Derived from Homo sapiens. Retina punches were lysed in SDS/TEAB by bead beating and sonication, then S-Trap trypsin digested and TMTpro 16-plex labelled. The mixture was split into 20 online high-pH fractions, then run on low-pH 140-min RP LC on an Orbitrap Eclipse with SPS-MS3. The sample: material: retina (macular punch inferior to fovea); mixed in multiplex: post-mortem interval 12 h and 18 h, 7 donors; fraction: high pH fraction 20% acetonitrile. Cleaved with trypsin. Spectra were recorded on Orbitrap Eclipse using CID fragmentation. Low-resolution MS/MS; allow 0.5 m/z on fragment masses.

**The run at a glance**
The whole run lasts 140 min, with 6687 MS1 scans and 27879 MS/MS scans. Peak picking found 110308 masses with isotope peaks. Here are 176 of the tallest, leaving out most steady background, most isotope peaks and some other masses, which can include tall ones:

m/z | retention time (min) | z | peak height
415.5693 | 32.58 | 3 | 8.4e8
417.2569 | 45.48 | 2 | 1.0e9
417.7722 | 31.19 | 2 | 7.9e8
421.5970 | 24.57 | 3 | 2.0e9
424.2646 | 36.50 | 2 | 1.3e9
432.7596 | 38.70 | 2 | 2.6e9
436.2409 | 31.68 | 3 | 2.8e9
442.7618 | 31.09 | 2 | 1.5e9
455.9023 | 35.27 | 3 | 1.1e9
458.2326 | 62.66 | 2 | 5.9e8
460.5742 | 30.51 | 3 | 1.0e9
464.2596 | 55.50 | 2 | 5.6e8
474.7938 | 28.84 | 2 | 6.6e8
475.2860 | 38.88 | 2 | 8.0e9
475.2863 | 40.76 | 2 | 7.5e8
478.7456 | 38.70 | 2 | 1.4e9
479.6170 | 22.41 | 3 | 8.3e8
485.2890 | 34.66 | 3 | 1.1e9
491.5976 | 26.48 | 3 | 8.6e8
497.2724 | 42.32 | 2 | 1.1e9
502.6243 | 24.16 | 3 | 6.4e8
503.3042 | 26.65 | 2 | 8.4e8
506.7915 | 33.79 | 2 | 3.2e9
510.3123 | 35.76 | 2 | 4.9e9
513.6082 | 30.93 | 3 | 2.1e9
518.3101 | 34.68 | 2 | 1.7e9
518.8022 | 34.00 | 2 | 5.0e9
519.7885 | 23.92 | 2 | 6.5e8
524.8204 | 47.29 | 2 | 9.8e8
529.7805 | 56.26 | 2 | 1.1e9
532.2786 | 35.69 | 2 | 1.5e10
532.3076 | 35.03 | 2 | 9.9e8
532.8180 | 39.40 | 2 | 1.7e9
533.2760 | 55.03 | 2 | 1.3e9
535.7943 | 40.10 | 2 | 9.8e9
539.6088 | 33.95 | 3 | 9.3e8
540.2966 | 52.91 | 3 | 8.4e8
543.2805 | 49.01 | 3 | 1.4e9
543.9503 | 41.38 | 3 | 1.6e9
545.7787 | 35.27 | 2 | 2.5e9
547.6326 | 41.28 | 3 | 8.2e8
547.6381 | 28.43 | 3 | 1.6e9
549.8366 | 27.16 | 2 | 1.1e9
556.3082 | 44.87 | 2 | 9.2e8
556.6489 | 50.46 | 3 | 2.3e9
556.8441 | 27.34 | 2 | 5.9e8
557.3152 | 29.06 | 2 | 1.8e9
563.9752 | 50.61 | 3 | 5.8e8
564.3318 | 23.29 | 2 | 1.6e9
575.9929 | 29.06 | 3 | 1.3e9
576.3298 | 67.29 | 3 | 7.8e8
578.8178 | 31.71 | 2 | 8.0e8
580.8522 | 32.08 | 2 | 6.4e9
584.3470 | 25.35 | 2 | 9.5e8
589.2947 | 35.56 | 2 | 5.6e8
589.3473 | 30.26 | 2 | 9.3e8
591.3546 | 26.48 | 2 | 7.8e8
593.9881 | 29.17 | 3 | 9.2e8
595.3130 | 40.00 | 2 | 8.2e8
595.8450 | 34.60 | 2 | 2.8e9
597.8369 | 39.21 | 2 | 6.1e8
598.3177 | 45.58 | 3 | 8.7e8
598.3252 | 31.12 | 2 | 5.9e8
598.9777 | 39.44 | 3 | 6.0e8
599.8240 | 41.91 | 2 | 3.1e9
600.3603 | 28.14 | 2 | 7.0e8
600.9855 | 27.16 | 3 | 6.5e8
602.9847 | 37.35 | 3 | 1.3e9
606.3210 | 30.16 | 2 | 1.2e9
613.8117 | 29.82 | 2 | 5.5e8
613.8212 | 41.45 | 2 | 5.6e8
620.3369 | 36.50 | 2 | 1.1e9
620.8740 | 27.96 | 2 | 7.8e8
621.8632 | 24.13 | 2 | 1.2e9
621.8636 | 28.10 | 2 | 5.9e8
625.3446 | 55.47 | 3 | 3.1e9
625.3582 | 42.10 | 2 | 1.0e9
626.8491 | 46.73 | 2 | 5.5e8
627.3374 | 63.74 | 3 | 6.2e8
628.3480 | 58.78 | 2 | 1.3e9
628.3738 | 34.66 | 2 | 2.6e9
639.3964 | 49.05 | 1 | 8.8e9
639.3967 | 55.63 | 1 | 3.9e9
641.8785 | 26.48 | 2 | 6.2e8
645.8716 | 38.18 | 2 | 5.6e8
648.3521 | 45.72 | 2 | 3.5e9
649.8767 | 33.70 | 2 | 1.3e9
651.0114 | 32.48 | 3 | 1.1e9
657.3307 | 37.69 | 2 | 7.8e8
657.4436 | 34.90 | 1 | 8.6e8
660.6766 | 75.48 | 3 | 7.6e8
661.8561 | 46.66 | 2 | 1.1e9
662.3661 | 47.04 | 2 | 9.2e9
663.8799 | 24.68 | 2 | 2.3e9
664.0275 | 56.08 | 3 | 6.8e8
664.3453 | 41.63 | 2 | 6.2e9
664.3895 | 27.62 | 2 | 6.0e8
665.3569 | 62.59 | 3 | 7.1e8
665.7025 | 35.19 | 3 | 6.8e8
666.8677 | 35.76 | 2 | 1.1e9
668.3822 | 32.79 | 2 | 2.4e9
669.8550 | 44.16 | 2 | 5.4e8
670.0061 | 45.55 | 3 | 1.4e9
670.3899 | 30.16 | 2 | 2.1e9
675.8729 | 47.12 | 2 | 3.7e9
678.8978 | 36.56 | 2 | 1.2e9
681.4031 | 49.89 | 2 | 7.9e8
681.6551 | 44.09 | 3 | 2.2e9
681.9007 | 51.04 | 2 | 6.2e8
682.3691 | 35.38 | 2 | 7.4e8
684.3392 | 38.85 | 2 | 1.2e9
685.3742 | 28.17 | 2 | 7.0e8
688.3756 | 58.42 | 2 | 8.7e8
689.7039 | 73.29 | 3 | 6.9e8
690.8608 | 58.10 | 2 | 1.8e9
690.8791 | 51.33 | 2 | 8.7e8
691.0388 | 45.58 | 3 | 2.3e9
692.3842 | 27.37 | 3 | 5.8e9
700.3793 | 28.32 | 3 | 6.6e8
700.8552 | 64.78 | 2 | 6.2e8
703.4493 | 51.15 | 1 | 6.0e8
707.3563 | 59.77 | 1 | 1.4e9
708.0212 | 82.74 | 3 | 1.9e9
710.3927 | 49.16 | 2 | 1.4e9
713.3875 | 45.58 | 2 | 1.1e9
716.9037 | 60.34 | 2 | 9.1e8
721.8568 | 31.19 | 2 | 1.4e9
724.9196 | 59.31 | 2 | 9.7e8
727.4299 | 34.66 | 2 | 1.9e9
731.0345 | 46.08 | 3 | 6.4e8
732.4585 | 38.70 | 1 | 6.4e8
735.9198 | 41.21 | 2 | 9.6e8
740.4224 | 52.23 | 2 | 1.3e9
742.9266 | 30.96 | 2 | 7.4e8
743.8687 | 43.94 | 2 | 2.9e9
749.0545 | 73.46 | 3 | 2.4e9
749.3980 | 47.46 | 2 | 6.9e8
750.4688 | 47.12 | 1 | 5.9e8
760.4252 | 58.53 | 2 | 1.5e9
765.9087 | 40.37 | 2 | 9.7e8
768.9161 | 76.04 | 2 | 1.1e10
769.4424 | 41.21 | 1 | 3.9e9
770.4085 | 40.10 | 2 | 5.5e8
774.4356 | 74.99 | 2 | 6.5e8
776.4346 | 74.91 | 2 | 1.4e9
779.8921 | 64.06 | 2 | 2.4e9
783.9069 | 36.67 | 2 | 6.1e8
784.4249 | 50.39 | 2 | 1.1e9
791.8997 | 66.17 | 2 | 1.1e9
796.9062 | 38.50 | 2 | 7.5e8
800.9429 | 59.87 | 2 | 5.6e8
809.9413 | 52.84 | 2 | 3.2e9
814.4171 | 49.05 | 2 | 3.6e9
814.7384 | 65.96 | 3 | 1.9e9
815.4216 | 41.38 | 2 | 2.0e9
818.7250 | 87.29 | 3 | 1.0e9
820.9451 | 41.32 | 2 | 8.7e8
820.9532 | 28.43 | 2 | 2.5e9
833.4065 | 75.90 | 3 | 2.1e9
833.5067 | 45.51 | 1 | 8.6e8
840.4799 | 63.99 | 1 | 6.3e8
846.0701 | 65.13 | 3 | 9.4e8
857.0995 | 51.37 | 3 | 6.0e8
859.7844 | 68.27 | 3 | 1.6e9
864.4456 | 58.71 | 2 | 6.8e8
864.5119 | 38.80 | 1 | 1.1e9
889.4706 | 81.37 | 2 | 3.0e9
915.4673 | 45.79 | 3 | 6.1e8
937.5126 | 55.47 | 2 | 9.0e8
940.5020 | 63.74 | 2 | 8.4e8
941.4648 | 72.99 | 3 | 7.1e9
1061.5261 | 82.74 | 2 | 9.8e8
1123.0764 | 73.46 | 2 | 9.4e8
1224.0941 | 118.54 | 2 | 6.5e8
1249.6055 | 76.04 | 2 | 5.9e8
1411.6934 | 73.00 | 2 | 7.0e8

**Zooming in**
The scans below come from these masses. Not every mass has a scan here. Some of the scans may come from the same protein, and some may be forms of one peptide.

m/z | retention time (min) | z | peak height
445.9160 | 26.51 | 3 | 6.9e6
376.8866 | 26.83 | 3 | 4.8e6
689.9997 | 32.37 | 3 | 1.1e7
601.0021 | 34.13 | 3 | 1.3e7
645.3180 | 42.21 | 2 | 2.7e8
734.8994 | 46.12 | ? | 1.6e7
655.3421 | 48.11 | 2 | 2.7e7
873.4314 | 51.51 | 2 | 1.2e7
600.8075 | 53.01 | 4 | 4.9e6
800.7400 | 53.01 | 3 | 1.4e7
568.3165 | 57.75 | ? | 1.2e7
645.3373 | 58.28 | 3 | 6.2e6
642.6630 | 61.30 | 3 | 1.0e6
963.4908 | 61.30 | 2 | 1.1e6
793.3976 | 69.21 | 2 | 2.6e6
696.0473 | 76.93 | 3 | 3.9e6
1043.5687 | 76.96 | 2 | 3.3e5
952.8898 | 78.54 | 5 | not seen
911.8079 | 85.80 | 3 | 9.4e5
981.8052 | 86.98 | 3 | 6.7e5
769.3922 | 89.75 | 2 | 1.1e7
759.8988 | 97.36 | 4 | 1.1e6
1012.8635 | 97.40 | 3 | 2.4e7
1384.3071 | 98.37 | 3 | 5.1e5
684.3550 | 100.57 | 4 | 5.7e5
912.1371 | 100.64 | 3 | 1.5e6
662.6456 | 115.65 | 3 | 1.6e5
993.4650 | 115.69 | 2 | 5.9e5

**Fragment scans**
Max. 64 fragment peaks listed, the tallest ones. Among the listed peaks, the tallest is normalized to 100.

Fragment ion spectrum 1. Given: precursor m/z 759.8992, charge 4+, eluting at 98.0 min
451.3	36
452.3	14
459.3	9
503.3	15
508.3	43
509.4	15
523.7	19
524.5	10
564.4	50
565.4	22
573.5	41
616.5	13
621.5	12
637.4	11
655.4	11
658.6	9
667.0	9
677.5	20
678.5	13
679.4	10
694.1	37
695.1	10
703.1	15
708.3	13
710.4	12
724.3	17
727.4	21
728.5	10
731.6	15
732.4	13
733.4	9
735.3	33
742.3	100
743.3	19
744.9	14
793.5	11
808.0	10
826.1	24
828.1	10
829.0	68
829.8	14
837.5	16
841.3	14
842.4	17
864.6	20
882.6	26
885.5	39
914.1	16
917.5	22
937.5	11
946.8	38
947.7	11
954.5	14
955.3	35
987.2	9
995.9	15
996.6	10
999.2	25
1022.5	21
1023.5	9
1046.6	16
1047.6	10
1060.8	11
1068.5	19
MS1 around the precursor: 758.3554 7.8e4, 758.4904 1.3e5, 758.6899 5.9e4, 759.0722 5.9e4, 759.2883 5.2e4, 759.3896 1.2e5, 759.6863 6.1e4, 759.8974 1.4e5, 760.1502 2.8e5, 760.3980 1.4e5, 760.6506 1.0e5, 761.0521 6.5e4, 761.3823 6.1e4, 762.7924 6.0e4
Peptide matches:
* (+304.21)-VVLDGEEVQIDILDTAGQEDYAAIR - 0.99
Protein: Ras-related protein Ral-A (RALA, P11233) (or a close relative)
Explained peaks: b2 = 503.3; b3 = 616.5; y12^2+ = 655.4; y6 = 708.3; b4 = 731.6; b12^2+ = 808.0; y15^2+ = 826.1; y7 = 837.5; b13^2+ = 864.6; y16^2+ = 882.6; b6 = 917.5; y17^2+ = 946.8; y9 = 1022.5; y9 isotope = 1023.5; b7 = 1046.6; b7 isotope = 1047.6; y19^2+ = 1060.8

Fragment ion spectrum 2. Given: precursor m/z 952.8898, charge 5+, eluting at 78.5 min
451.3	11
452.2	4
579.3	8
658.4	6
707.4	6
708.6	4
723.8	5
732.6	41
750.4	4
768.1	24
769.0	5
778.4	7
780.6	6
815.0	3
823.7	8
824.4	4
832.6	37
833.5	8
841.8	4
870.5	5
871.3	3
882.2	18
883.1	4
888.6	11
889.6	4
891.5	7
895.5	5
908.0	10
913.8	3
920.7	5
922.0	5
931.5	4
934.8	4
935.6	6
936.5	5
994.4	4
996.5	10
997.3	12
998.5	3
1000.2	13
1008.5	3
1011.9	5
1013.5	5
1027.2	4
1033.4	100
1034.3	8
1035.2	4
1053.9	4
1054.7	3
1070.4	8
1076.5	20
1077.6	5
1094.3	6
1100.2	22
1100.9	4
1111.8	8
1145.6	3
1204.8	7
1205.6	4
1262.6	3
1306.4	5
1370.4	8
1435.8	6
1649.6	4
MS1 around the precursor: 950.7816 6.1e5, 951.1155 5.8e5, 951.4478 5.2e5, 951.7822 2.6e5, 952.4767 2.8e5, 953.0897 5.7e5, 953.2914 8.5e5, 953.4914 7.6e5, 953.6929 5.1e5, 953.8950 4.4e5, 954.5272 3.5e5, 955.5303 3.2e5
Peptide matches:
* (+304.21)-VDTGVILEEGELK(+304.21)DDGEDSEMQVEAPSDSSVIAQQK(+304.21) - 0.99
Protein: Cleavage and polyadenylation specificity factor subunit 2 (CPSF2, Q9P2I0)
Explained peaks: y1 = 451.3; y1 isotope = 452.2; y2 = 579.3; y3 = 707.4; y11^2+ = 732.6; y12^2+ = 768.1; y4 = 778.4; y13^2+ = 832.6; y14^2+ = 882.2; y5 = 891.5; b13^2+ = 996.5; y17^2+ = 1076.5; b15^2+ = 1111.8; b20^2+ = 1370.4; b21^2+ = 1435.8

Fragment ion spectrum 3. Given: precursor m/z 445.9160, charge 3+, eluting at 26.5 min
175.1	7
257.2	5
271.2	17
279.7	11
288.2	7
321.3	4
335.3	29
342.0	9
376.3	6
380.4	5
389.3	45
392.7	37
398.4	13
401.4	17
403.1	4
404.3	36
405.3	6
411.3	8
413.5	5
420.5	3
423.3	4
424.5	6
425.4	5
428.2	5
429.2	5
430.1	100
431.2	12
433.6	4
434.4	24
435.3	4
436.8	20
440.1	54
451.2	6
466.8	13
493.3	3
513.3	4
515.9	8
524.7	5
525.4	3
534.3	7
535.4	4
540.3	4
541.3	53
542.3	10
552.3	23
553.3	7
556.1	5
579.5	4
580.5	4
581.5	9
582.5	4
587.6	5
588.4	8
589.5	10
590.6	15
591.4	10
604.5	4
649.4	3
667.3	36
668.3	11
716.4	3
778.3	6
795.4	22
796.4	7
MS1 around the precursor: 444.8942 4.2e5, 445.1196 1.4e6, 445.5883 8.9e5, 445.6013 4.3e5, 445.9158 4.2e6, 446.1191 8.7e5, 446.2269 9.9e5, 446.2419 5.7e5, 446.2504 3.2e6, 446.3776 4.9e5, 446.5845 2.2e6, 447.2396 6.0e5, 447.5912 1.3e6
Peptide matches:
* (+304.21)-VHQDTYIR - 0.99
Protein: Engulfment and cell motility protein 2 (ELMO2, Q96JJ3)
Explained peaks: y1 = 175.1; b2^2+ or y2-NH3 = 271.2; y2 = 288.2; b3^2+ = 335.3; a1 = 376.3; y6-H2O^2+ = 389.3; b4^2+ = 392.7; y6^2+ = 398.4; b1 = 404.3; b1 isotope = 405.3; b5-H2O^2+ = 434.4; precursor-H2O^3+ = 440.1; y3 = 451.2; y7^2+ = 466.8; a2 = 513.3; b6-H2O^2+ = 515.9; b2 = 541.3; b2 isotope = 542.3; y4 = 552.3; y4 isotope = 553.3; b7^2+ = 581.5; y5 = 667.3; y5 isotope = 668.3; y6 = 795.4; y6 isotope = 796.4

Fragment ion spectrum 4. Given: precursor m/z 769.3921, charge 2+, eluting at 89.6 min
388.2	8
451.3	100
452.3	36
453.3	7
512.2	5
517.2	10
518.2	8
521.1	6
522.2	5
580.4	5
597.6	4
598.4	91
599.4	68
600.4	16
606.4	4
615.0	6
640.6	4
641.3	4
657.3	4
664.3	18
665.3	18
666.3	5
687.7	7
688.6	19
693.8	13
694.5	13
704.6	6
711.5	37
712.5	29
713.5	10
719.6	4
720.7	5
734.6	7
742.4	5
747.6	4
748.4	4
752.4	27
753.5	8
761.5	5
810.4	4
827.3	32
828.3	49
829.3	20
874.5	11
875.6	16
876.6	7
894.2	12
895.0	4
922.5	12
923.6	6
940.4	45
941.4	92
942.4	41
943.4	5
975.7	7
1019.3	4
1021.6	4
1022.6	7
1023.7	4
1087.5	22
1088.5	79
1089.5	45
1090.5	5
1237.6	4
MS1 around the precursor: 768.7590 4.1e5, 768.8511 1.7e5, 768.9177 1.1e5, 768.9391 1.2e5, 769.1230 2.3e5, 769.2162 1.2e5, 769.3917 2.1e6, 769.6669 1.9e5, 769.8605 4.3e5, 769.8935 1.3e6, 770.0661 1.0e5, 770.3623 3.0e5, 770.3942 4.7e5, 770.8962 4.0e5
Peptide matches:
* (+42.01)-SEEEFYLFK(+304.21) - 0.99
Protein: Short-wave-sensitive opsin 1 (OPN1SW, P03999)
Explained peaks: b3 = 388.2; y1 = 451.3; y1 isotope = 452.3; b4 = 517.2; y2-H2O = 580.4; y2 = 598.4; y7^2+ = 640.6; b5 = 664.3; y3-NH3 = 694.5; y3 = 711.5; b6 = 827.3; y4 = 874.5; b7-H2O = 922.5; b7-H2O isotope = 923.6; b7 = 940.4; y5 = 1021.6; b8 = 1087.5

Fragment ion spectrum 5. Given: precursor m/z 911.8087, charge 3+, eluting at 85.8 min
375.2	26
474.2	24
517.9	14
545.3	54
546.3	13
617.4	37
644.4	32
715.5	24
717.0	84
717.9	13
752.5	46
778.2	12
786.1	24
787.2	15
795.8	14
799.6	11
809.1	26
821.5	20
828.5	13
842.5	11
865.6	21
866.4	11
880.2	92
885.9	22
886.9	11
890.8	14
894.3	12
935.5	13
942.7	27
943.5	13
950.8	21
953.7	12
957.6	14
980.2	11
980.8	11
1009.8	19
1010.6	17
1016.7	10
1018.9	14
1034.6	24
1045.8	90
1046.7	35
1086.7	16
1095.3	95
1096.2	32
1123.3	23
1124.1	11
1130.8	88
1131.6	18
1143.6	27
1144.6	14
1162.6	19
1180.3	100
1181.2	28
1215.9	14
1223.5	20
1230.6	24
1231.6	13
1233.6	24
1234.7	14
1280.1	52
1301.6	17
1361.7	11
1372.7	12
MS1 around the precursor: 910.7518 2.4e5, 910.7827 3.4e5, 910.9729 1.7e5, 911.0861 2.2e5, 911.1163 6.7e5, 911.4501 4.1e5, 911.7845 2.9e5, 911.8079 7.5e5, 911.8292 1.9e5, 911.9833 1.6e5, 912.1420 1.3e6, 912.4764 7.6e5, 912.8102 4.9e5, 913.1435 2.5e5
Peptide matches:
* (+304.21)-ELQEMVQAQAASGEELAVAVAER - 0.99
Protein: Retinaldehyde-binding protein 1 (RLBP1, P12271)
Explained peaks: y3 = 375.2; y4 = 474.2; y5 = 545.3; y5 isotope = 546.3; b8^2+ = 617.4; y6 = 644.4; y7 = 715.5; b10^2+ = 717.0; b11^2+ = 752.5; b12^2+ = 795.8; y8 = 828.5; b14-H2O^2+ = 880.2; b5 = 935.5; b15^2+ = 953.7; y9 = 957.6; b6 = 1034.6; b17^2+ = 1045.8; b18^2+ = 1095.3; b19^2+ = 1130.8; y11 = 1143.6; b7 = 1162.6; b20^2+ = 1180.3; b21^2+ = 1215.9; y12 = 1230.6; y12 isotope = 1231.6; b8 = 1233.6; b8 isotope = 1234.7; b22^2+ = 1280.1; y13 = 1301.6; b9 = 1361.7; y14 = 1372.7

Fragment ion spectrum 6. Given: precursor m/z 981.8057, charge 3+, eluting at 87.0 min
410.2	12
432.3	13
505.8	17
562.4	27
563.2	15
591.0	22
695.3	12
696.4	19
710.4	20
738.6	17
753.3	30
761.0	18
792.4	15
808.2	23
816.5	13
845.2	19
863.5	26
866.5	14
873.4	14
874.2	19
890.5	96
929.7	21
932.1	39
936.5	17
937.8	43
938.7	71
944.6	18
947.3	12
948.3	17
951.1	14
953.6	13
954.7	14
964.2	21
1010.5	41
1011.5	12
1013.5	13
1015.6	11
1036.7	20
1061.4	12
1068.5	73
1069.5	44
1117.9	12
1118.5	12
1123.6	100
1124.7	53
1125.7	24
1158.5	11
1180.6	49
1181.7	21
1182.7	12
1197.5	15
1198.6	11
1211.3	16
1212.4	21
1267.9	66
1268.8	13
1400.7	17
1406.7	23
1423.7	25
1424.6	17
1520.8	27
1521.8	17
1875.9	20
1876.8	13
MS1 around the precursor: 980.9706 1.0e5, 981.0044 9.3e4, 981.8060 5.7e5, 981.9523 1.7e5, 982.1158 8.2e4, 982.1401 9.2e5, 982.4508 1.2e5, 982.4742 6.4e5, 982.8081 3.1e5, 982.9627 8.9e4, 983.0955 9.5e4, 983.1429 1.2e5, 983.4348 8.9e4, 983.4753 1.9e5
Peptide matches:
* (+304.21)-NSSAQAFLGPENPEEPYLDGINYN - 0.99
Protein: Structural maintenance of chromosomes protein 1A (SMC1A, Q14683)
Explained peaks: y3 = 410.2; b6^2+ = 432.3; b7^2+ = 505.8; b9^2+ = 591.0; y6 = 695.3; b12^2+ = 761.0; b5 = 792.4; b6 = 863.5; b14^2+ = 874.2; b15^2+ = 938.7; b7 = 1010.5; b7 isotope = 1011.5; y9 = 1068.5; y9 isotope = 1069.5; b8 = 1123.6; b8 isotope = 1124.7; b9 = 1180.6; b9 isotope = 1181.7; y10 = 1197.5; y10 isotope = 1198.6; b20^2+ = 1211.3; b21^2+ = 1267.9; b11 or b23^2+ = 1406.7; y12 = 1423.7; y12 isotope = 1424.6; b12 = 1520.8; b12 isotope = 1521.8; b15 = 1875.9; b15 isotope = 1876.8

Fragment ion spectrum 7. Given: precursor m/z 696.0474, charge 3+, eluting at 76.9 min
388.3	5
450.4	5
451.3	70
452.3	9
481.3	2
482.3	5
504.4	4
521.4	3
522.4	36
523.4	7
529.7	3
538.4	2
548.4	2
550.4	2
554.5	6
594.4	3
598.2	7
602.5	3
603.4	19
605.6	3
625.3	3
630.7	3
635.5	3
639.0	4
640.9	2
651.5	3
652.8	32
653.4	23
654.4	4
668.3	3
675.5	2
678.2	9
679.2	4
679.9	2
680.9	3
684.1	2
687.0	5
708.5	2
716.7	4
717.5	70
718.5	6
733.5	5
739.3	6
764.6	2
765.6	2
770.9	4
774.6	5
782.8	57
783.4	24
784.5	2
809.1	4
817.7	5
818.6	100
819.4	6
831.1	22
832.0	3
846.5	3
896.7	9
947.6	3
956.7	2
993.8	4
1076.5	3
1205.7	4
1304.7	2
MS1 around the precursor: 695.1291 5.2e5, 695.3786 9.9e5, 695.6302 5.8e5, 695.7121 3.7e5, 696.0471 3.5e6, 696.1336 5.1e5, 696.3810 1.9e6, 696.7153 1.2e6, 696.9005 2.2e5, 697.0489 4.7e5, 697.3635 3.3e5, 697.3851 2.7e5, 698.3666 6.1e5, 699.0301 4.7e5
Peptide matches:
* (+304.21)-LEGELTEEVEMAK(+304.21) - 0.99
Protein: Structural maintenance of chromosomes protein 1A (SMC1A, Q14683)
Explained peaks: y1 = 451.3; y1 isotope = 452.3; y2-H2O = 504.4; y2 = 522.4; y2 isotope = 523.4; b8^2+ = 603.4; b9^2+ = 652.8; y3 = 653.4; y3 isotope = 654.4; b10^2+ = 717.5; b11^2+ = 782.8; b12^2+ = 818.6; b5 = 846.5; b6 = 947.6; b7 = 1076.5; b8 = 1205.7; b9 = 1304.7

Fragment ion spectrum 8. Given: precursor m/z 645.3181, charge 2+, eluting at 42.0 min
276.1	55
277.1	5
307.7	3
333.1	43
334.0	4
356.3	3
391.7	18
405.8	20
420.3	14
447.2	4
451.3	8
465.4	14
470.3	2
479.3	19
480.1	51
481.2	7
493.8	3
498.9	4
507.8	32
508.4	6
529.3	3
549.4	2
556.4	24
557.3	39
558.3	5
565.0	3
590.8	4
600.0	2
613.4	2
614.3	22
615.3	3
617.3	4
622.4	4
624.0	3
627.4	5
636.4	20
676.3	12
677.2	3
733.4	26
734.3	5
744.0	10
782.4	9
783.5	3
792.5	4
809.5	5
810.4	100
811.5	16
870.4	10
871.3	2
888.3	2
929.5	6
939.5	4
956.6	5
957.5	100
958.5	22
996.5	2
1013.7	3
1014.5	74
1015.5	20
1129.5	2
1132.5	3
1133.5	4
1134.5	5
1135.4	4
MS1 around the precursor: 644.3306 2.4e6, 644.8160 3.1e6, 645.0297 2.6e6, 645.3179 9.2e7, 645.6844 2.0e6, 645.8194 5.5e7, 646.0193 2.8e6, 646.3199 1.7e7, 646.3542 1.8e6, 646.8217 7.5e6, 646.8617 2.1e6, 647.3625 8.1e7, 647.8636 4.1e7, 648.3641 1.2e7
Peptide matches:
* (+304.21)-DHGPVFGPC(+57.02) - 0.99
Protein: Retinaldehyde-binding protein 1 (RLBP1, P12271)
Explained peaks: y2 = 276.1; y3 = 333.1; b5^2+ = 405.8; b1 = 420.3; b6^2+ = 479.3; y4 = 480.1; y4 isotope = 481.2; b7^2+ = 507.8; a2 = 529.3; b8^2+ = 556.4; b2 = 557.3; b2 isotope = 558.3; b3 = 614.3; b3 isotope = 615.3; precursor-H2O^2+ = 636.4; y6 = 676.3; y6 isotope = 677.2; y7 = 733.4; y7 isotope = 734.3; a5 = 782.4; b5-H2O = 792.5; b5 = 810.4; b5 isotope = 811.5; y8 = 870.4; y8 isotope = 871.3; a6 = 929.5; b6-H2O = 939.5; b6 = 957.5; b6 isotope = 958.5; b7-H2O = 996.5; b7 = 1014.5; b7 isotope = 1015.5

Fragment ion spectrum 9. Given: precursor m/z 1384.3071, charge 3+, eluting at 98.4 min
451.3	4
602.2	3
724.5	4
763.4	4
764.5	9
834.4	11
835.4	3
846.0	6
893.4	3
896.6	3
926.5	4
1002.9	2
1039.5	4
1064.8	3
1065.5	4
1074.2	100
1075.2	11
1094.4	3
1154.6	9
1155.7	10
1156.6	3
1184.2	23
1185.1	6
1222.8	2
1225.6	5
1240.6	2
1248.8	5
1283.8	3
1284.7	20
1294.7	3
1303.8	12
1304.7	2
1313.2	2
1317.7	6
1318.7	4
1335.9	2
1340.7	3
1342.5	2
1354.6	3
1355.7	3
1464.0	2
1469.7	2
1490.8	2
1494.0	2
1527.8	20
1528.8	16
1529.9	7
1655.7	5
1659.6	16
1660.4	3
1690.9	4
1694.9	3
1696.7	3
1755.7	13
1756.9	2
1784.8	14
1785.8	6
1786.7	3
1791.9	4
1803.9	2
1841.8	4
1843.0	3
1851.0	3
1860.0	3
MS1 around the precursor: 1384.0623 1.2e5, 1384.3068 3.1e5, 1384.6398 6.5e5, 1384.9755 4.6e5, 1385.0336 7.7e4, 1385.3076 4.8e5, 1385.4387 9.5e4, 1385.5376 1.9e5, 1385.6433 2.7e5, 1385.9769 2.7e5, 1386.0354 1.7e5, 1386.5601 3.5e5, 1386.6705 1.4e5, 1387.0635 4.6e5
Peptide matches:
* (+304.21)-EAEEAPYMEDWEGYPEETYPIYDLSDC(+57.02)IK(+304.21) - 0.99
Protein: Protein RIC-3 (RIC3, Q7Z5B4)
Explained peaks: y1 = 451.3; y3 = 724.5; b4 = 763.4; y10^2+ = 764.5; b5 = 834.4; b5 isotope = 835.4; y11^2+ = 846.0; y12^2+ = 896.6; y5 = 926.5; b14^2+ = 1002.9; y6 = 1039.5; y15^2+ = 1074.2; b7 = 1094.4; y7 = 1154.6; y16^2+ = 1155.7; y17^2+ = 1184.2; b8 = 1225.6; y18^2+ = 1248.8; b19-H2O^2+ = 1303.8; y8 = 1317.7; y8 isotope = 1318.7; b9 = 1354.6; b9 isotope = 1355.7; b10 = 1469.7; y10 = 1527.8; y10 isotope = 1528.8; b11 = 1655.7; y24^2+ = 1659.6; y11 = 1690.9; y25^2+ = 1694.9; b12 = 1784.8; b12 isotope = 1785.8; y12 = 1791.9; b13 = 1841.8

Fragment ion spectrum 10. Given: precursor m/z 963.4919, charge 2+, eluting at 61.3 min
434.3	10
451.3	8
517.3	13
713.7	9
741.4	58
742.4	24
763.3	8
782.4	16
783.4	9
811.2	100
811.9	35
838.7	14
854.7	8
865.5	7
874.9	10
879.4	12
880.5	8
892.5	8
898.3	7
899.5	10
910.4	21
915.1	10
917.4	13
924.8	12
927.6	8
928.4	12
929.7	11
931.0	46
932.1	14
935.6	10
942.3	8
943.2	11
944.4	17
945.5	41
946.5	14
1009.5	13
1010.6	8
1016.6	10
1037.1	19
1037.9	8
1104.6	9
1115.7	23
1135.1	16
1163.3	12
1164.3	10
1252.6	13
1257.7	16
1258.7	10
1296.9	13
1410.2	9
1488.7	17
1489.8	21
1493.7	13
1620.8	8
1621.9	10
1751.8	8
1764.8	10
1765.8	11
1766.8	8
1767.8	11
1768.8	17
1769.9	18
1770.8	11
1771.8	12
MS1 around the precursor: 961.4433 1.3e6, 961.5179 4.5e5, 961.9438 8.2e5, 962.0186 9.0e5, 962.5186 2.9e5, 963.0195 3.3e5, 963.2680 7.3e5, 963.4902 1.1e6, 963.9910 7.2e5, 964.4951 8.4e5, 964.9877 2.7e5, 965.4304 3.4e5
Peptide matches:
* (+304.21)-QLQNEVFQAEMER - 0.90
Protein: UPF0606 protein KIAA1549 (KIAA1549, Q9HCM3)
Explained peaks: y6 = 763.3; y7-H2O = 892.5; b5-H2O = 899.5; y7 = 910.4; b5 = 917.4; y8 = 1009.5; y8 isotope = 1010.6; b6 = 1016.6; y10 = 1252.6; y12 = 1493.7; b12 = 1751.8

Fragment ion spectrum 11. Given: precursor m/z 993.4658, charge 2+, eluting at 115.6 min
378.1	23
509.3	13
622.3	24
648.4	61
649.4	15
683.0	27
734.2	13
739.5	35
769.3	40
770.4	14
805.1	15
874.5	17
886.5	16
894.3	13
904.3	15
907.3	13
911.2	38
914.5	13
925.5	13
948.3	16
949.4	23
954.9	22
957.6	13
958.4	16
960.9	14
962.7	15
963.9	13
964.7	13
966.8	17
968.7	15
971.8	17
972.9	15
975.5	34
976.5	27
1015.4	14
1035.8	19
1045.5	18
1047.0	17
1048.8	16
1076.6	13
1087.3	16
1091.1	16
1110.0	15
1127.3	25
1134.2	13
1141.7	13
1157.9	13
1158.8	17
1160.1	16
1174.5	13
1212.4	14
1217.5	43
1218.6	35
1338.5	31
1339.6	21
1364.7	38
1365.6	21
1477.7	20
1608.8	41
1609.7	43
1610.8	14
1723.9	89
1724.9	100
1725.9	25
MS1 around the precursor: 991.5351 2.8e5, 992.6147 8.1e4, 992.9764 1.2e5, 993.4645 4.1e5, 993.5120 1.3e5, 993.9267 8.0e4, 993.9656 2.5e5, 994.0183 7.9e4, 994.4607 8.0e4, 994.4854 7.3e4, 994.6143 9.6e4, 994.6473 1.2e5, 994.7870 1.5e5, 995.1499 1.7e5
Peptide matches:
* (+304.21)-DVEPEDPMFLMDPF - 0.99
Protein: Myeloid leukemia factor 2 (MLF2, Q15773)
Explained peaks: y3 = 378.1; y4 = 509.3; y5 = 622.3; b3 = 648.4; b3 isotope = 649.4; y6 = 769.3; y6 isotope = 770.4; b5 = 874.5; b8 = 1217.5; b8 isotope = 1218.6; y11 = 1338.5; y11 isotope = 1339.6; b9 = 1364.7; b9 isotope = 1365.6; b10 = 1477.7; b11 = 1608.8; b11 isotope = 1609.7; b12 = 1723.9; b12 isotope = 1724.9

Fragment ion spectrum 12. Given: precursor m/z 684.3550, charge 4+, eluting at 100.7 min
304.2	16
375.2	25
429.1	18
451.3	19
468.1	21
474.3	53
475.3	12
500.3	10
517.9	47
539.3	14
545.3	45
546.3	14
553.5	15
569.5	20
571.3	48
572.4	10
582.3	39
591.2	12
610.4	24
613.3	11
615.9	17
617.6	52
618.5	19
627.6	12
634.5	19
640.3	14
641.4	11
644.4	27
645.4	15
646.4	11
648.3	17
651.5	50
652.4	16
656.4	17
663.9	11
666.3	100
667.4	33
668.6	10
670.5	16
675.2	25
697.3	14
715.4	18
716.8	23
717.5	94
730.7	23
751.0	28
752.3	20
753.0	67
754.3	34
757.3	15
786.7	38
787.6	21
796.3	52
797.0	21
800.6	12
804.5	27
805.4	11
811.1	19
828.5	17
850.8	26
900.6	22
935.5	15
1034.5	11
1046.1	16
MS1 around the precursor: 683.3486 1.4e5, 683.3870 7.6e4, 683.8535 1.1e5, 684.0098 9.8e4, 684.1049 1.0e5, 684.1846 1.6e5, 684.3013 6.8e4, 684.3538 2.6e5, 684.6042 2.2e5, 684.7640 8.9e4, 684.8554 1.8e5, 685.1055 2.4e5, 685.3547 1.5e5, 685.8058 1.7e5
Against scan 5, this peptide measures about 0.99 Da heavier. The peaks in common include that scan's b12^2+, b17^2+, y3, y4, y5, y6, y7 and y8.
Peptide matches:
* (+304.21)-ELQEMVQ(+0.98)AQAASGEELAVAVAER - 0.85
* (+304.21)-ELQEMVQAQ(+0.98)AASGEELAVAVAER - 0.10
Same sequence; the site is what is uncertain.
Protein: Retinaldehyde-binding protein 1 (RLBP1, P12271)
Explained peaks under the best match: y2 = 304.2; y3 = 375.2; y4 = 474.3; y4 isotope = 475.3; b6^2+ = 517.9; y5 = 545.3; y5 isotope = 546.3; y12^2+ = 615.9; y6 = 644.4; y6 isotope = 645.4; y13^2+ = 651.5; y7 = 715.4; b10^2+ = 717.5; y15^2+ = 751.0; b11^2+ = 753.0; y16^2+ = 786.7; b12^2+ = 796.3; b4 = 804.5; b4 isotope = 805.4; y8 = 828.5; y18^2+ = 900.6; b5 = 935.5; b6 = 1034.5; b17^2+ = 1046.1

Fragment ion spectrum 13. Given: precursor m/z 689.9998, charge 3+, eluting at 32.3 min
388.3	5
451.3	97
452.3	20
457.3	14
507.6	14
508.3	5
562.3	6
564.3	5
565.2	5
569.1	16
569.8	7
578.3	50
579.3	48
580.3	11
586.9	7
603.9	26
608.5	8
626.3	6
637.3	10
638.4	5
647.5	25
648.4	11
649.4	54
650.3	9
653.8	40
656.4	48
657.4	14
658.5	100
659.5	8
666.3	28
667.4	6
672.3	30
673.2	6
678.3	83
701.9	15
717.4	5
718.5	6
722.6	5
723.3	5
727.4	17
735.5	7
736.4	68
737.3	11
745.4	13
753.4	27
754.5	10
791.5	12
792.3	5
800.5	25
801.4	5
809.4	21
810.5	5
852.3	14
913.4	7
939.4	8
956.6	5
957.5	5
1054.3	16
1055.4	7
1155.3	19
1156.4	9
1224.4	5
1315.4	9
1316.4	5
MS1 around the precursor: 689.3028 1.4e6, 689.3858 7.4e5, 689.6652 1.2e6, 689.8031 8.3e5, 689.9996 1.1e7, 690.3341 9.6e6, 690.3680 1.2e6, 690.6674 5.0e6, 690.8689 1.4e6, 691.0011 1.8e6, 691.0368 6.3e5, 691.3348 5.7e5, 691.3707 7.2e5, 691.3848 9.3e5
Peptide matches:
* (+304.21)-AMTDESDTC(+57.02)SSQK(+304.21) - 0.99
Protein: Short-wave-sensitive opsin 1 (OPN1SW, P03999)
Explained peaks: y1 = 451.3; y1 isotope = 452.3; y5^2+ = 457.3; y6^2+ = 507.6; y2-NH3 = 562.3; y7^2+ = 565.2; b8^2+ = 578.3; y2 = 579.3; y8^2+ = 608.5; b9-H2O^2+ = 649.4; b9^2+ = 658.5; y3 = 666.3; y3 isotope = 667.4; b10^2+ = 701.9; b4 = 723.3; y4-H2O = 735.5; b11-H2O^2+ = 736.4; b11^2+ = 745.4; y4 = 753.4; y4 isotope = 754.5; b12-H2O^2+ = 800.5; b12^2+ = 809.4; b5 = 852.3; y5 = 913.4; b6 = 939.4; b7 = 1054.3; b7 isotope = 1055.4; b8 = 1155.3; b8 isotope = 1156.4; b9 = 1315.4; b9 isotope = 1316.4

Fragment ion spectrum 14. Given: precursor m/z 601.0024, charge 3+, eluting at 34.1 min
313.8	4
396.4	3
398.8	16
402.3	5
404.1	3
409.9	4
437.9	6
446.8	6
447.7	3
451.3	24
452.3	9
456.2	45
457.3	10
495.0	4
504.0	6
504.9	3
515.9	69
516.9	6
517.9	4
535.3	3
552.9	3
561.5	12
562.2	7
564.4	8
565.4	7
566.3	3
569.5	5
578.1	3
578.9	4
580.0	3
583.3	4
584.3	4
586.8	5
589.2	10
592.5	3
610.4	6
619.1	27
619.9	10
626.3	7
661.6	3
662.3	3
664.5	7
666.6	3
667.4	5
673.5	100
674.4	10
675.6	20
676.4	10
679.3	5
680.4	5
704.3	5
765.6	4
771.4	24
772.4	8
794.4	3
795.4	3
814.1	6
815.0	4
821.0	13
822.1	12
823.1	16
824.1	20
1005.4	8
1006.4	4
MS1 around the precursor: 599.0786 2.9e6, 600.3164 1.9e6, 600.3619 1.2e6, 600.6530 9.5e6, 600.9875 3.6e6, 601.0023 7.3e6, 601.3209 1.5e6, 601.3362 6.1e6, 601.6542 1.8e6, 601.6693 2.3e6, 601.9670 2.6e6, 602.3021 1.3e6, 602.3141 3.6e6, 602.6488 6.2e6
Peptide matches:
* (+304.21)-VGENVSDVAPTRPR - 0.90
Protein: Gamma-tubulin complex component 6 (TUBGCP6, Q96RT7)
Explained peaks: y7^2+ = 398.8; b1 = 404.1; y8^2+ = 456.2; y5 = 626.3; b4 = 704.3; b12^2+ = 765.6; b13^2+ = 814.1; b7 = 1005.4; b7 isotope = 1006.4

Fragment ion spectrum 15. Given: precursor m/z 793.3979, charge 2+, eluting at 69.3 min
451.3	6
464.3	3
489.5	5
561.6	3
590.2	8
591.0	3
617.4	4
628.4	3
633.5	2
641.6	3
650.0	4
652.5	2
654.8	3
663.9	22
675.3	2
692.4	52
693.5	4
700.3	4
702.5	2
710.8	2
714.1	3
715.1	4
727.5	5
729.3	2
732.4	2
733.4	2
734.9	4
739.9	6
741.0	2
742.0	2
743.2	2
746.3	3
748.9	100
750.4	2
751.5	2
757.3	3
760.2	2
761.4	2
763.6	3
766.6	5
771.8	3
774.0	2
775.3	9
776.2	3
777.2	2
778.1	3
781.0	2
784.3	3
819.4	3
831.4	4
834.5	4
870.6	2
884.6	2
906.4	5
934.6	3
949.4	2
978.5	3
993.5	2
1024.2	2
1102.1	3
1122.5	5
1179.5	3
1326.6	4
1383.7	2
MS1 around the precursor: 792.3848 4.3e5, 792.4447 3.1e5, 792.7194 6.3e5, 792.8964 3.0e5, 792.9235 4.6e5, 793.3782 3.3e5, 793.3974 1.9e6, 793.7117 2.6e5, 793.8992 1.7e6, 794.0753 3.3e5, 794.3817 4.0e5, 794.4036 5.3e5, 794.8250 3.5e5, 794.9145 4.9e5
Peptide matches:
* (+304.21)-AIQEC(+57.02)SEGFGLA - 0.90
Protein: E3 ubiquitin-protein ligase HUWE1 (HUWE1, Q7Z6Z7)
Explained peaks: y5 = 464.3; b3 = 617.4; b4-NH3 = 729.3; b4 = 746.3; b5 = 906.4; b6 = 993.5; b7 = 1122.5; b8 = 1179.5; b9 = 1326.6; b10 = 1383.7

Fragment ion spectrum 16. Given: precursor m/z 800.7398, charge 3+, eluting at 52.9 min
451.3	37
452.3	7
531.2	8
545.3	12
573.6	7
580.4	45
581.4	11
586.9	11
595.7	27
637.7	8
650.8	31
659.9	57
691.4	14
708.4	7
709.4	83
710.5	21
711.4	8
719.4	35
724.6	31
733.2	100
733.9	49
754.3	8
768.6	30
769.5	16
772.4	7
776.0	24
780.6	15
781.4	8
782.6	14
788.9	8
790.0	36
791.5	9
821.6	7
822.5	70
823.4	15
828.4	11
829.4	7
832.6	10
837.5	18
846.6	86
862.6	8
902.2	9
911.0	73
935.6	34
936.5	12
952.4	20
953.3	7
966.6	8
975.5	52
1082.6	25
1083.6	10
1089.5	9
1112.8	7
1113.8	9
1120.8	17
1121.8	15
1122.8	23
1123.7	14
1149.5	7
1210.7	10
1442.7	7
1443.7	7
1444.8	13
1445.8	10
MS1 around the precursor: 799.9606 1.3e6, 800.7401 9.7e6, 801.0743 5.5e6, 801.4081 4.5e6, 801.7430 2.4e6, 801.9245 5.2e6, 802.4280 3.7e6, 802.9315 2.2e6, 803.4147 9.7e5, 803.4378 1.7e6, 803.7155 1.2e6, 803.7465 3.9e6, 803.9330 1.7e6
Peptide matches:
* (+304.21)-NEEC(+57.02)DHTQFLIEEK(+304.21) - 0.99
Protein: Guanylate cyclase soluble subunit beta-1 (GUCY1B1, Q02153)
Explained peaks: y1 = 451.3; y1 isotope = 452.3; b2-NH3 = 531.2; b6^2+ = 545.3; y2 = 580.4; y2 isotope = 581.4; b7-H2O^2+ = 586.9; b7^2+ = 595.7; b8-H2O^2+ = 650.8; b8^2+ = 659.9; y3-H2O = 691.4; y3 = 709.4; y3 isotope = 710.5; b9^2+ = 733.2; y10^2+ = 782.6; b10^2+ = 790.0; y4 = 822.5; y4 isotope = 823.4; b11-H2O^2+ or b4 = 837.5; b11^2+ = 846.6; y11^2+ = 862.6; b12^2+ = 911.0; y5 = 935.6; y5 isotope = 936.5; b5 = 952.4; b5 isotope = 953.3; b13-H2O^2+ = 966.6; b13^2+ = 975.5; y6 = 1082.6; y6 isotope = 1083.6; b6 = 1089.5; y7 = 1210.7

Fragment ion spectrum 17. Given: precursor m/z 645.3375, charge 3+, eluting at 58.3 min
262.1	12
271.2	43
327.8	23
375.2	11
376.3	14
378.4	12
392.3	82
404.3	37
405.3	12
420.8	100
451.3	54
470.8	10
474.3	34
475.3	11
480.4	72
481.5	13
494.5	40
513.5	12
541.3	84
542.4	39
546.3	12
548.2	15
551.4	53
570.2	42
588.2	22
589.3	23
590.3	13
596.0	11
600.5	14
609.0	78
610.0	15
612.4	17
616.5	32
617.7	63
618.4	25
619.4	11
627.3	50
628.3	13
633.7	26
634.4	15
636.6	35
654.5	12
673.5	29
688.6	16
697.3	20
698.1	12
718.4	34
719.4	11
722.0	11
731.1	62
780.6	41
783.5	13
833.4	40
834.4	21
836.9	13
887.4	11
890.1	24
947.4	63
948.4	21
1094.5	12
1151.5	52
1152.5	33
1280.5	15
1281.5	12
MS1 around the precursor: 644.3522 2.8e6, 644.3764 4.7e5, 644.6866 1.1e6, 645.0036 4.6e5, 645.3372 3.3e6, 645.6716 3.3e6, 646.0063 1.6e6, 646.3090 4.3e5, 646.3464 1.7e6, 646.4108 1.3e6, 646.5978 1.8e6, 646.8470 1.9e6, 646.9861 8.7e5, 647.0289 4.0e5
Peptide matches:
* (+304.21)-VHLEGFNDEDVISR - 0.99
Protein: Afadin- and alpha-actinin-binding protein (SSX2IP, Q9Y2D8)
Explained peaks: y2 = 262.1; b2^2+ = 271.2; b3^2+ = 327.8; y3 = 375.2; a1 = 376.3; b4^2+ = 392.3; b1 = 404.3; b1 isotope = 405.3; b5^2+ = 420.8; y4 = 474.3; y4 isotope = 475.3; b6^2+ = 494.5; b2 = 541.3; b2 isotope = 542.4; y9^2+ = 548.2; b7^2+ = 551.4; y5 = 589.3; b8^2+ = 609.0; b3 = 654.5; b9^2+ = 673.5; y12^2+ = 697.3; y6 = 718.4; y6 isotope = 719.4; b10-H2O^2+ = 722.0; b10^2+ = 731.1; b11^2+ = 780.6; b4 = 783.5; y7 = 833.4; y7 isotope = 834.4; b12^2+ = 836.9; y8 = 947.4; y8 isotope = 948.4; y9 = 1094.5; y10 = 1151.5; y10 isotope = 1152.5; y11 = 1280.5; y11 isotope = 1281.5

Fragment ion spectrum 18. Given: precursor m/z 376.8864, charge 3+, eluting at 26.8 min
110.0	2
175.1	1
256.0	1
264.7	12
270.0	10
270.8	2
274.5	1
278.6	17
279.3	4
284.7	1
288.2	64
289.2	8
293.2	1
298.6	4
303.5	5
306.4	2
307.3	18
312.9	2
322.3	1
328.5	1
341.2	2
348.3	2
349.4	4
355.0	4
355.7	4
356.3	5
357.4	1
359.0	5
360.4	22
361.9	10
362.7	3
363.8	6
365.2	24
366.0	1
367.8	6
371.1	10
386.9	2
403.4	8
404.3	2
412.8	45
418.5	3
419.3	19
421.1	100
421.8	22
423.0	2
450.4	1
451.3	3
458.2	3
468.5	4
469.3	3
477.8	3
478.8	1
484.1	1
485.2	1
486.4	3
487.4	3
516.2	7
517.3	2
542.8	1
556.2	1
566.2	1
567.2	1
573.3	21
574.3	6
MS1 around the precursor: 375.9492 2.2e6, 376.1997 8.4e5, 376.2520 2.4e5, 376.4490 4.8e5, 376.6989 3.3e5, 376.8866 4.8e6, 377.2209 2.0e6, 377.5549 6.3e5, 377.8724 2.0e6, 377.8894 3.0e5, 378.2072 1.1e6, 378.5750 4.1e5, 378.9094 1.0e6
Peptide matches:
* (+304.21)-NHGLDLR - 0.98
Protein: Short-wave-sensitive opsin 1 (OPN1SW, P03999)
Explained peaks: y2 = 288.2; b3^2+ = 307.3; b4^2+ = 363.8; precursor-H2O^3+ = 371.1; y3 = 403.4; y3 isotope = 404.3; b1 = 419.3; b5^2+ = 421.1; b6^2+ = 477.8; y4 = 516.2; y4 isotope = 517.3; y5 = 573.3; y5 isotope = 574.3

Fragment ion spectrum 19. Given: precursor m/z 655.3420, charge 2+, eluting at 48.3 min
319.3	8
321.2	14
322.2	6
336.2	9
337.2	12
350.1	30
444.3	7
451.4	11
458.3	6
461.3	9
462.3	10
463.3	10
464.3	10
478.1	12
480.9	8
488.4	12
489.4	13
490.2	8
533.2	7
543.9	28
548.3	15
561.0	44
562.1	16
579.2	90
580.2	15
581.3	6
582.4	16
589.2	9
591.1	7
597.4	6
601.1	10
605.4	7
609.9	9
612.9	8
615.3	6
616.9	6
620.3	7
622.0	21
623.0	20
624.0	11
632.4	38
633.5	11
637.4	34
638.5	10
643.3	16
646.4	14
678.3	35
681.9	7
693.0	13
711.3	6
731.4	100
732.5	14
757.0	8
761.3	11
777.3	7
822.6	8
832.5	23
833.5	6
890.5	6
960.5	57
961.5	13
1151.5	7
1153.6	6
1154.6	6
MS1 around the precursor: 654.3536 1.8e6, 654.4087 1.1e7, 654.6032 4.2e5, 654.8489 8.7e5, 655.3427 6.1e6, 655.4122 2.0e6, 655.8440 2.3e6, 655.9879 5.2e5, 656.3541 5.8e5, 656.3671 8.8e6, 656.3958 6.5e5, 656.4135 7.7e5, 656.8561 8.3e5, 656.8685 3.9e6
Peptide matches:
* (+304.21)-DLVVTQC(+57.02)GN - 0.99
Protein: Guanylate cyclase soluble subunit beta-1 (GUCY1B1, Q02153)
Explained peaks: y3 = 350.1; y4 = 478.1; b2 = 533.2; y5 = 579.2; y5 isotope = 580.2; b3 = 632.4; b3 isotope = 633.5; precursor-H2O^2+ = 646.4; y6 = 678.3; b4 = 731.4; b4 isotope = 732.5; y7 = 777.3; b5 = 832.5; b5 isotope = 833.5; y8 = 890.5; b6 = 960.5; b6 isotope = 961.5

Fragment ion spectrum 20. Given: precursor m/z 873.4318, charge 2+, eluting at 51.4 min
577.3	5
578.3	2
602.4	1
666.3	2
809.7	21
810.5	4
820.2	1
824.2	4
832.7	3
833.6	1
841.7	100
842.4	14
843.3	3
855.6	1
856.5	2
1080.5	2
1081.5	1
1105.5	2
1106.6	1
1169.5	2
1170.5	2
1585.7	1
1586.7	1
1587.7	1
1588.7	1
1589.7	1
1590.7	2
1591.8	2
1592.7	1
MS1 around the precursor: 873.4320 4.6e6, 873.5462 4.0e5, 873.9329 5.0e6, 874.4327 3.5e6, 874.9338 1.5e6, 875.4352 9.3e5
Peptide matches:
* (+304.21)-M(+15.99)VDM(+15.99)LQDSFPAR - 0.90
Protein: Retinaldehyde-binding protein 1 (RLBP1, P12271)
Explained peaks: y5 = 577.3; y5 isotope = 578.3; b3 = 666.3; b7 = 1169.5; b7 isotope = 1170.5

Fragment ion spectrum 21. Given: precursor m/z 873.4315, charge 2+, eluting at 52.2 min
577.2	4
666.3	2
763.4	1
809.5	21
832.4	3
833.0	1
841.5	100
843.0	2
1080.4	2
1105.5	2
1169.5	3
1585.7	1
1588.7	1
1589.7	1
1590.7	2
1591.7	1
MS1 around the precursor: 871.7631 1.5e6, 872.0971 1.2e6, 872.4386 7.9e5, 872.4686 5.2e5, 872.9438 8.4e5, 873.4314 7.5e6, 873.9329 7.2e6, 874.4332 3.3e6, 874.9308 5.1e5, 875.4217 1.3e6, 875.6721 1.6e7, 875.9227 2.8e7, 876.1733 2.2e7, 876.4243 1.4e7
Same precursor as scan 20. The peaks in common include scan 20's b3, b7 and y5.
Peptide matches:
* (+304.21)-M(+15.99)VDM(+15.99)LQDSFPAR - 0.60
* anything else - 0.40
Protein: Retinaldehyde-binding protein 1 (RLBP1, P12271), if the peptide is right
Explained peaks: y5 = 577.2; b3 = 666.3; y9 = 1080.4; b7 = 1169.5

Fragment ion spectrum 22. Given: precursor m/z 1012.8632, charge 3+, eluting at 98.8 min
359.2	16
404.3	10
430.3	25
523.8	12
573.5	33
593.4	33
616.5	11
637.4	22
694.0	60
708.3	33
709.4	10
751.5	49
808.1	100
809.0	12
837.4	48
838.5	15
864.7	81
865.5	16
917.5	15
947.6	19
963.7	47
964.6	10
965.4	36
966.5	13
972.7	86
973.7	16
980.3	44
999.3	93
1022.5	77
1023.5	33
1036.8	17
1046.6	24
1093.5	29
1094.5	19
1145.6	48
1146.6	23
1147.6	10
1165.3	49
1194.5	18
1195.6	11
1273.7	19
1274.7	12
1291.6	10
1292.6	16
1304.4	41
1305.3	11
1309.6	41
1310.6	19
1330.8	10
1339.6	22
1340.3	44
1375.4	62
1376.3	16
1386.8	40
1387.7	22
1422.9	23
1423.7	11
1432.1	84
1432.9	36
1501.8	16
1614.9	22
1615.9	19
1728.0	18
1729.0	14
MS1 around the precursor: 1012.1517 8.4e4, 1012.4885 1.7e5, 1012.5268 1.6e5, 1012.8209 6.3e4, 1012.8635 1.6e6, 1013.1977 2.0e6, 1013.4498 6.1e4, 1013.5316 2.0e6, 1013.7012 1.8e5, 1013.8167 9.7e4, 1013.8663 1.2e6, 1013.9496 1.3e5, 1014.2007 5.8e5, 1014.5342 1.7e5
The same neutral mass as scan 1, at another charge. Recurring here: scan 1's b3, b6, b7, b12^2+, b13^2+, y6, y7 and y9.
Peptide matches:
* (+304.21)-VVLDGEEVQIDILDTAGQEDYAAIR - 0.99
Protein: Ras-related protein Ral-A (RALA, P11233) (or a close relative)
Explained peaks: y3 = 359.2; b1 = 404.3; y4 = 430.3; b7^2+ = 523.8; b8^2+ = 573.5; y5 = 593.4; b3 = 616.5; b9^2+ = 637.4; b10^2+ = 694.0; y6 = 708.3; y6 isotope = 709.4; b11^2+ = 751.5; b12^2+ = 808.1; y7 = 837.4; y7 isotope = 838.5; b13^2+ = 864.7; b6 = 917.5; b15-H2O^2+ = 963.7; y8 = 965.4; y8 isotope = 966.5; b15^2+ = 972.7; b16-H2O^2+ = 999.3; y9 = 1022.5; y9 isotope = 1023.5; b17^2+ = 1036.8; b7 = 1046.6; y10 = 1093.5; y10 isotope = 1094.5; b8 = 1145.6; b8 isotope = 1146.6; b19^2+ = 1165.3; y11 = 1194.5; y11 isotope = 1195.6; b9 = 1273.7; b9 isotope = 1274.7; y12-H2O = 1291.6; b21^2+ = 1304.4; y12 = 1309.6; y12 isotope = 1310.6; b22-H2O^2+ = 1330.8; b22^2+ = 1339.6; b23^2+ = 1375.4; b10 = 1386.8; b10 isotope = 1387.7; b24-H2O^2+ or y13 = 1422.9; b24^2+ = 1432.1; b11 = 1501.8; b12 = 1614.9; b12 isotope = 1615.9; b13 = 1728.0; b13 isotope = 1729.0

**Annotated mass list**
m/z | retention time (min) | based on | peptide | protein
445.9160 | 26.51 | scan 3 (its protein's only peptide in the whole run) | (+304.21)-VHQDTYIR | ELMO2 (rests on one peptide)
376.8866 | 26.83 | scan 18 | (+304.21)-NHGLDLR | OPN1SW
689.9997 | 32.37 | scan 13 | (+304.21)-AMTDESDTC(+57.02)SSQK(+304.21) | OPN1SW
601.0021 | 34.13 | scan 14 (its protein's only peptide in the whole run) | (+304.21)-VGENVSDVAPTRPR | TUBGCP6 (rests on one peptide)
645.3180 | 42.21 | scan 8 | (+304.21)-DHGPVFGPC(+57.02) | RLBP1
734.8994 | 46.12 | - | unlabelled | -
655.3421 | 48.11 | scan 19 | (+304.21)-DLVVTQC(+57.02)GN | GUCY1B1
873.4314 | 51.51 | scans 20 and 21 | (+304.21)-M(+15.99)VDM(+15.99)LQDSFPAR | RLBP1
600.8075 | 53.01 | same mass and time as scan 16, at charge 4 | (+304.21)-NEEC(+57.02)DHTQFLIEEK(+304.21) | GUCY1B1
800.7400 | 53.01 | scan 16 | (+304.21)-NEEC(+57.02)DHTQFLIEEK(+304.21) | GUCY1B1
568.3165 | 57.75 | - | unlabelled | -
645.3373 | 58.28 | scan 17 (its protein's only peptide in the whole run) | (+304.21)-VHLEGFNDEDVISR | SSX2IP (rests on one peptide)
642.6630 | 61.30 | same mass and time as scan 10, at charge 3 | (+304.21)-QLQNEVFQAEMER | KIAA1549
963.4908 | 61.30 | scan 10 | (+304.21)-QLQNEVFQAEMER | KIAA1549
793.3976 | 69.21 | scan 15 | (+304.21)-AIQEC(+57.02)SEGFGLA | HUWE1
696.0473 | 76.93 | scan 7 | (+304.21)-LEGELTEEVEMAK(+304.21) | SMC1A
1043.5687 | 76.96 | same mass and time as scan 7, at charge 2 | (+304.21)-LEGELTEEVEMAK(+304.21) | SMC1A
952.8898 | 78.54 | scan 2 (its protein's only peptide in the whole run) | (+304.21)-VDTGVILEEGELK(+304.21)DDGEDSEMQVEAPSDSSVIAQQK(+304.21) | CPSF2 (rests on one peptide)
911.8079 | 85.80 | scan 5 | (+304.21)-ELQEMVQAQAASGEELAVAVAER | RLBP1
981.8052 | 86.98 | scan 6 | (+304.21)-NSSAQAFLGPENPEEPYLDGINYN | SMC1A
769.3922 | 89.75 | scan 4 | (+42.01)-SEEEFYLFK(+304.21) | OPN1SW
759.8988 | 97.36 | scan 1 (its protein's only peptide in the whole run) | (+304.21)-VVLDGEEVQIDILDTAGQEDYAAIR | RALA (or a close relative) (rests on one peptide)
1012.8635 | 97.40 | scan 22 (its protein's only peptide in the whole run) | (+304.21)-VVLDGEEVQIDILDTAGQEDYAAIR | RALA (or a close relative) (rests on one peptide)
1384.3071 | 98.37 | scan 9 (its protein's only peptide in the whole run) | (+304.21)-EAEEAPYMEDWEGYPEETYPIYDLSDC(+57.02)IK(+304.21) | RIC3 (rests on one peptide)
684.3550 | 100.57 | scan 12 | (+304.21)-ELQEMVQ(+0.98)AQAASGEELAVAVAER (site uncertain) | RLBP1
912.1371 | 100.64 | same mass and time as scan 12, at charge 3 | (+304.21)-ELQEMVQ(+0.98)AQAASGEELAVAVAER (site uncertain) | RLBP1
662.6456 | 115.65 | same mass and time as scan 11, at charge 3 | (+304.21)-DVEPEDPMFLMDPF | MLF2
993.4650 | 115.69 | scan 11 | (+304.21)-DVEPEDPMFLMDPF | MLF2

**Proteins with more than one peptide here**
- Scans 4, 13 and 18: 3 peptides of Short-wave-sensitive opsin 1 (OPN1SW, P03999). These scans cover residues 2-10, 274-280 and 319-331 of its 345 residues.
- Scans 5, 8, 12 and 20: 3 peptides of Retinaldehyde-binding protein 1 (RLBP1, P12271). These scans cover residues 29-37, 65-87 and 223-234 of its 317 residues. Scan 21 may belong here too.
- Scans 6 and 7: 2 peptides of Structural maintenance of chromosomes protein 1A (SMC1A, Q14683). These scans cover residues 455-467 and 1091-1114 of its 1233 residues.
- Scans 16 and 19: 2 peptides of Guanylate cyclase soluble subunit beta-1 (GUCY1B1, Q02153). These scans cover residues 171-184 and 226-234 of its 619 residues.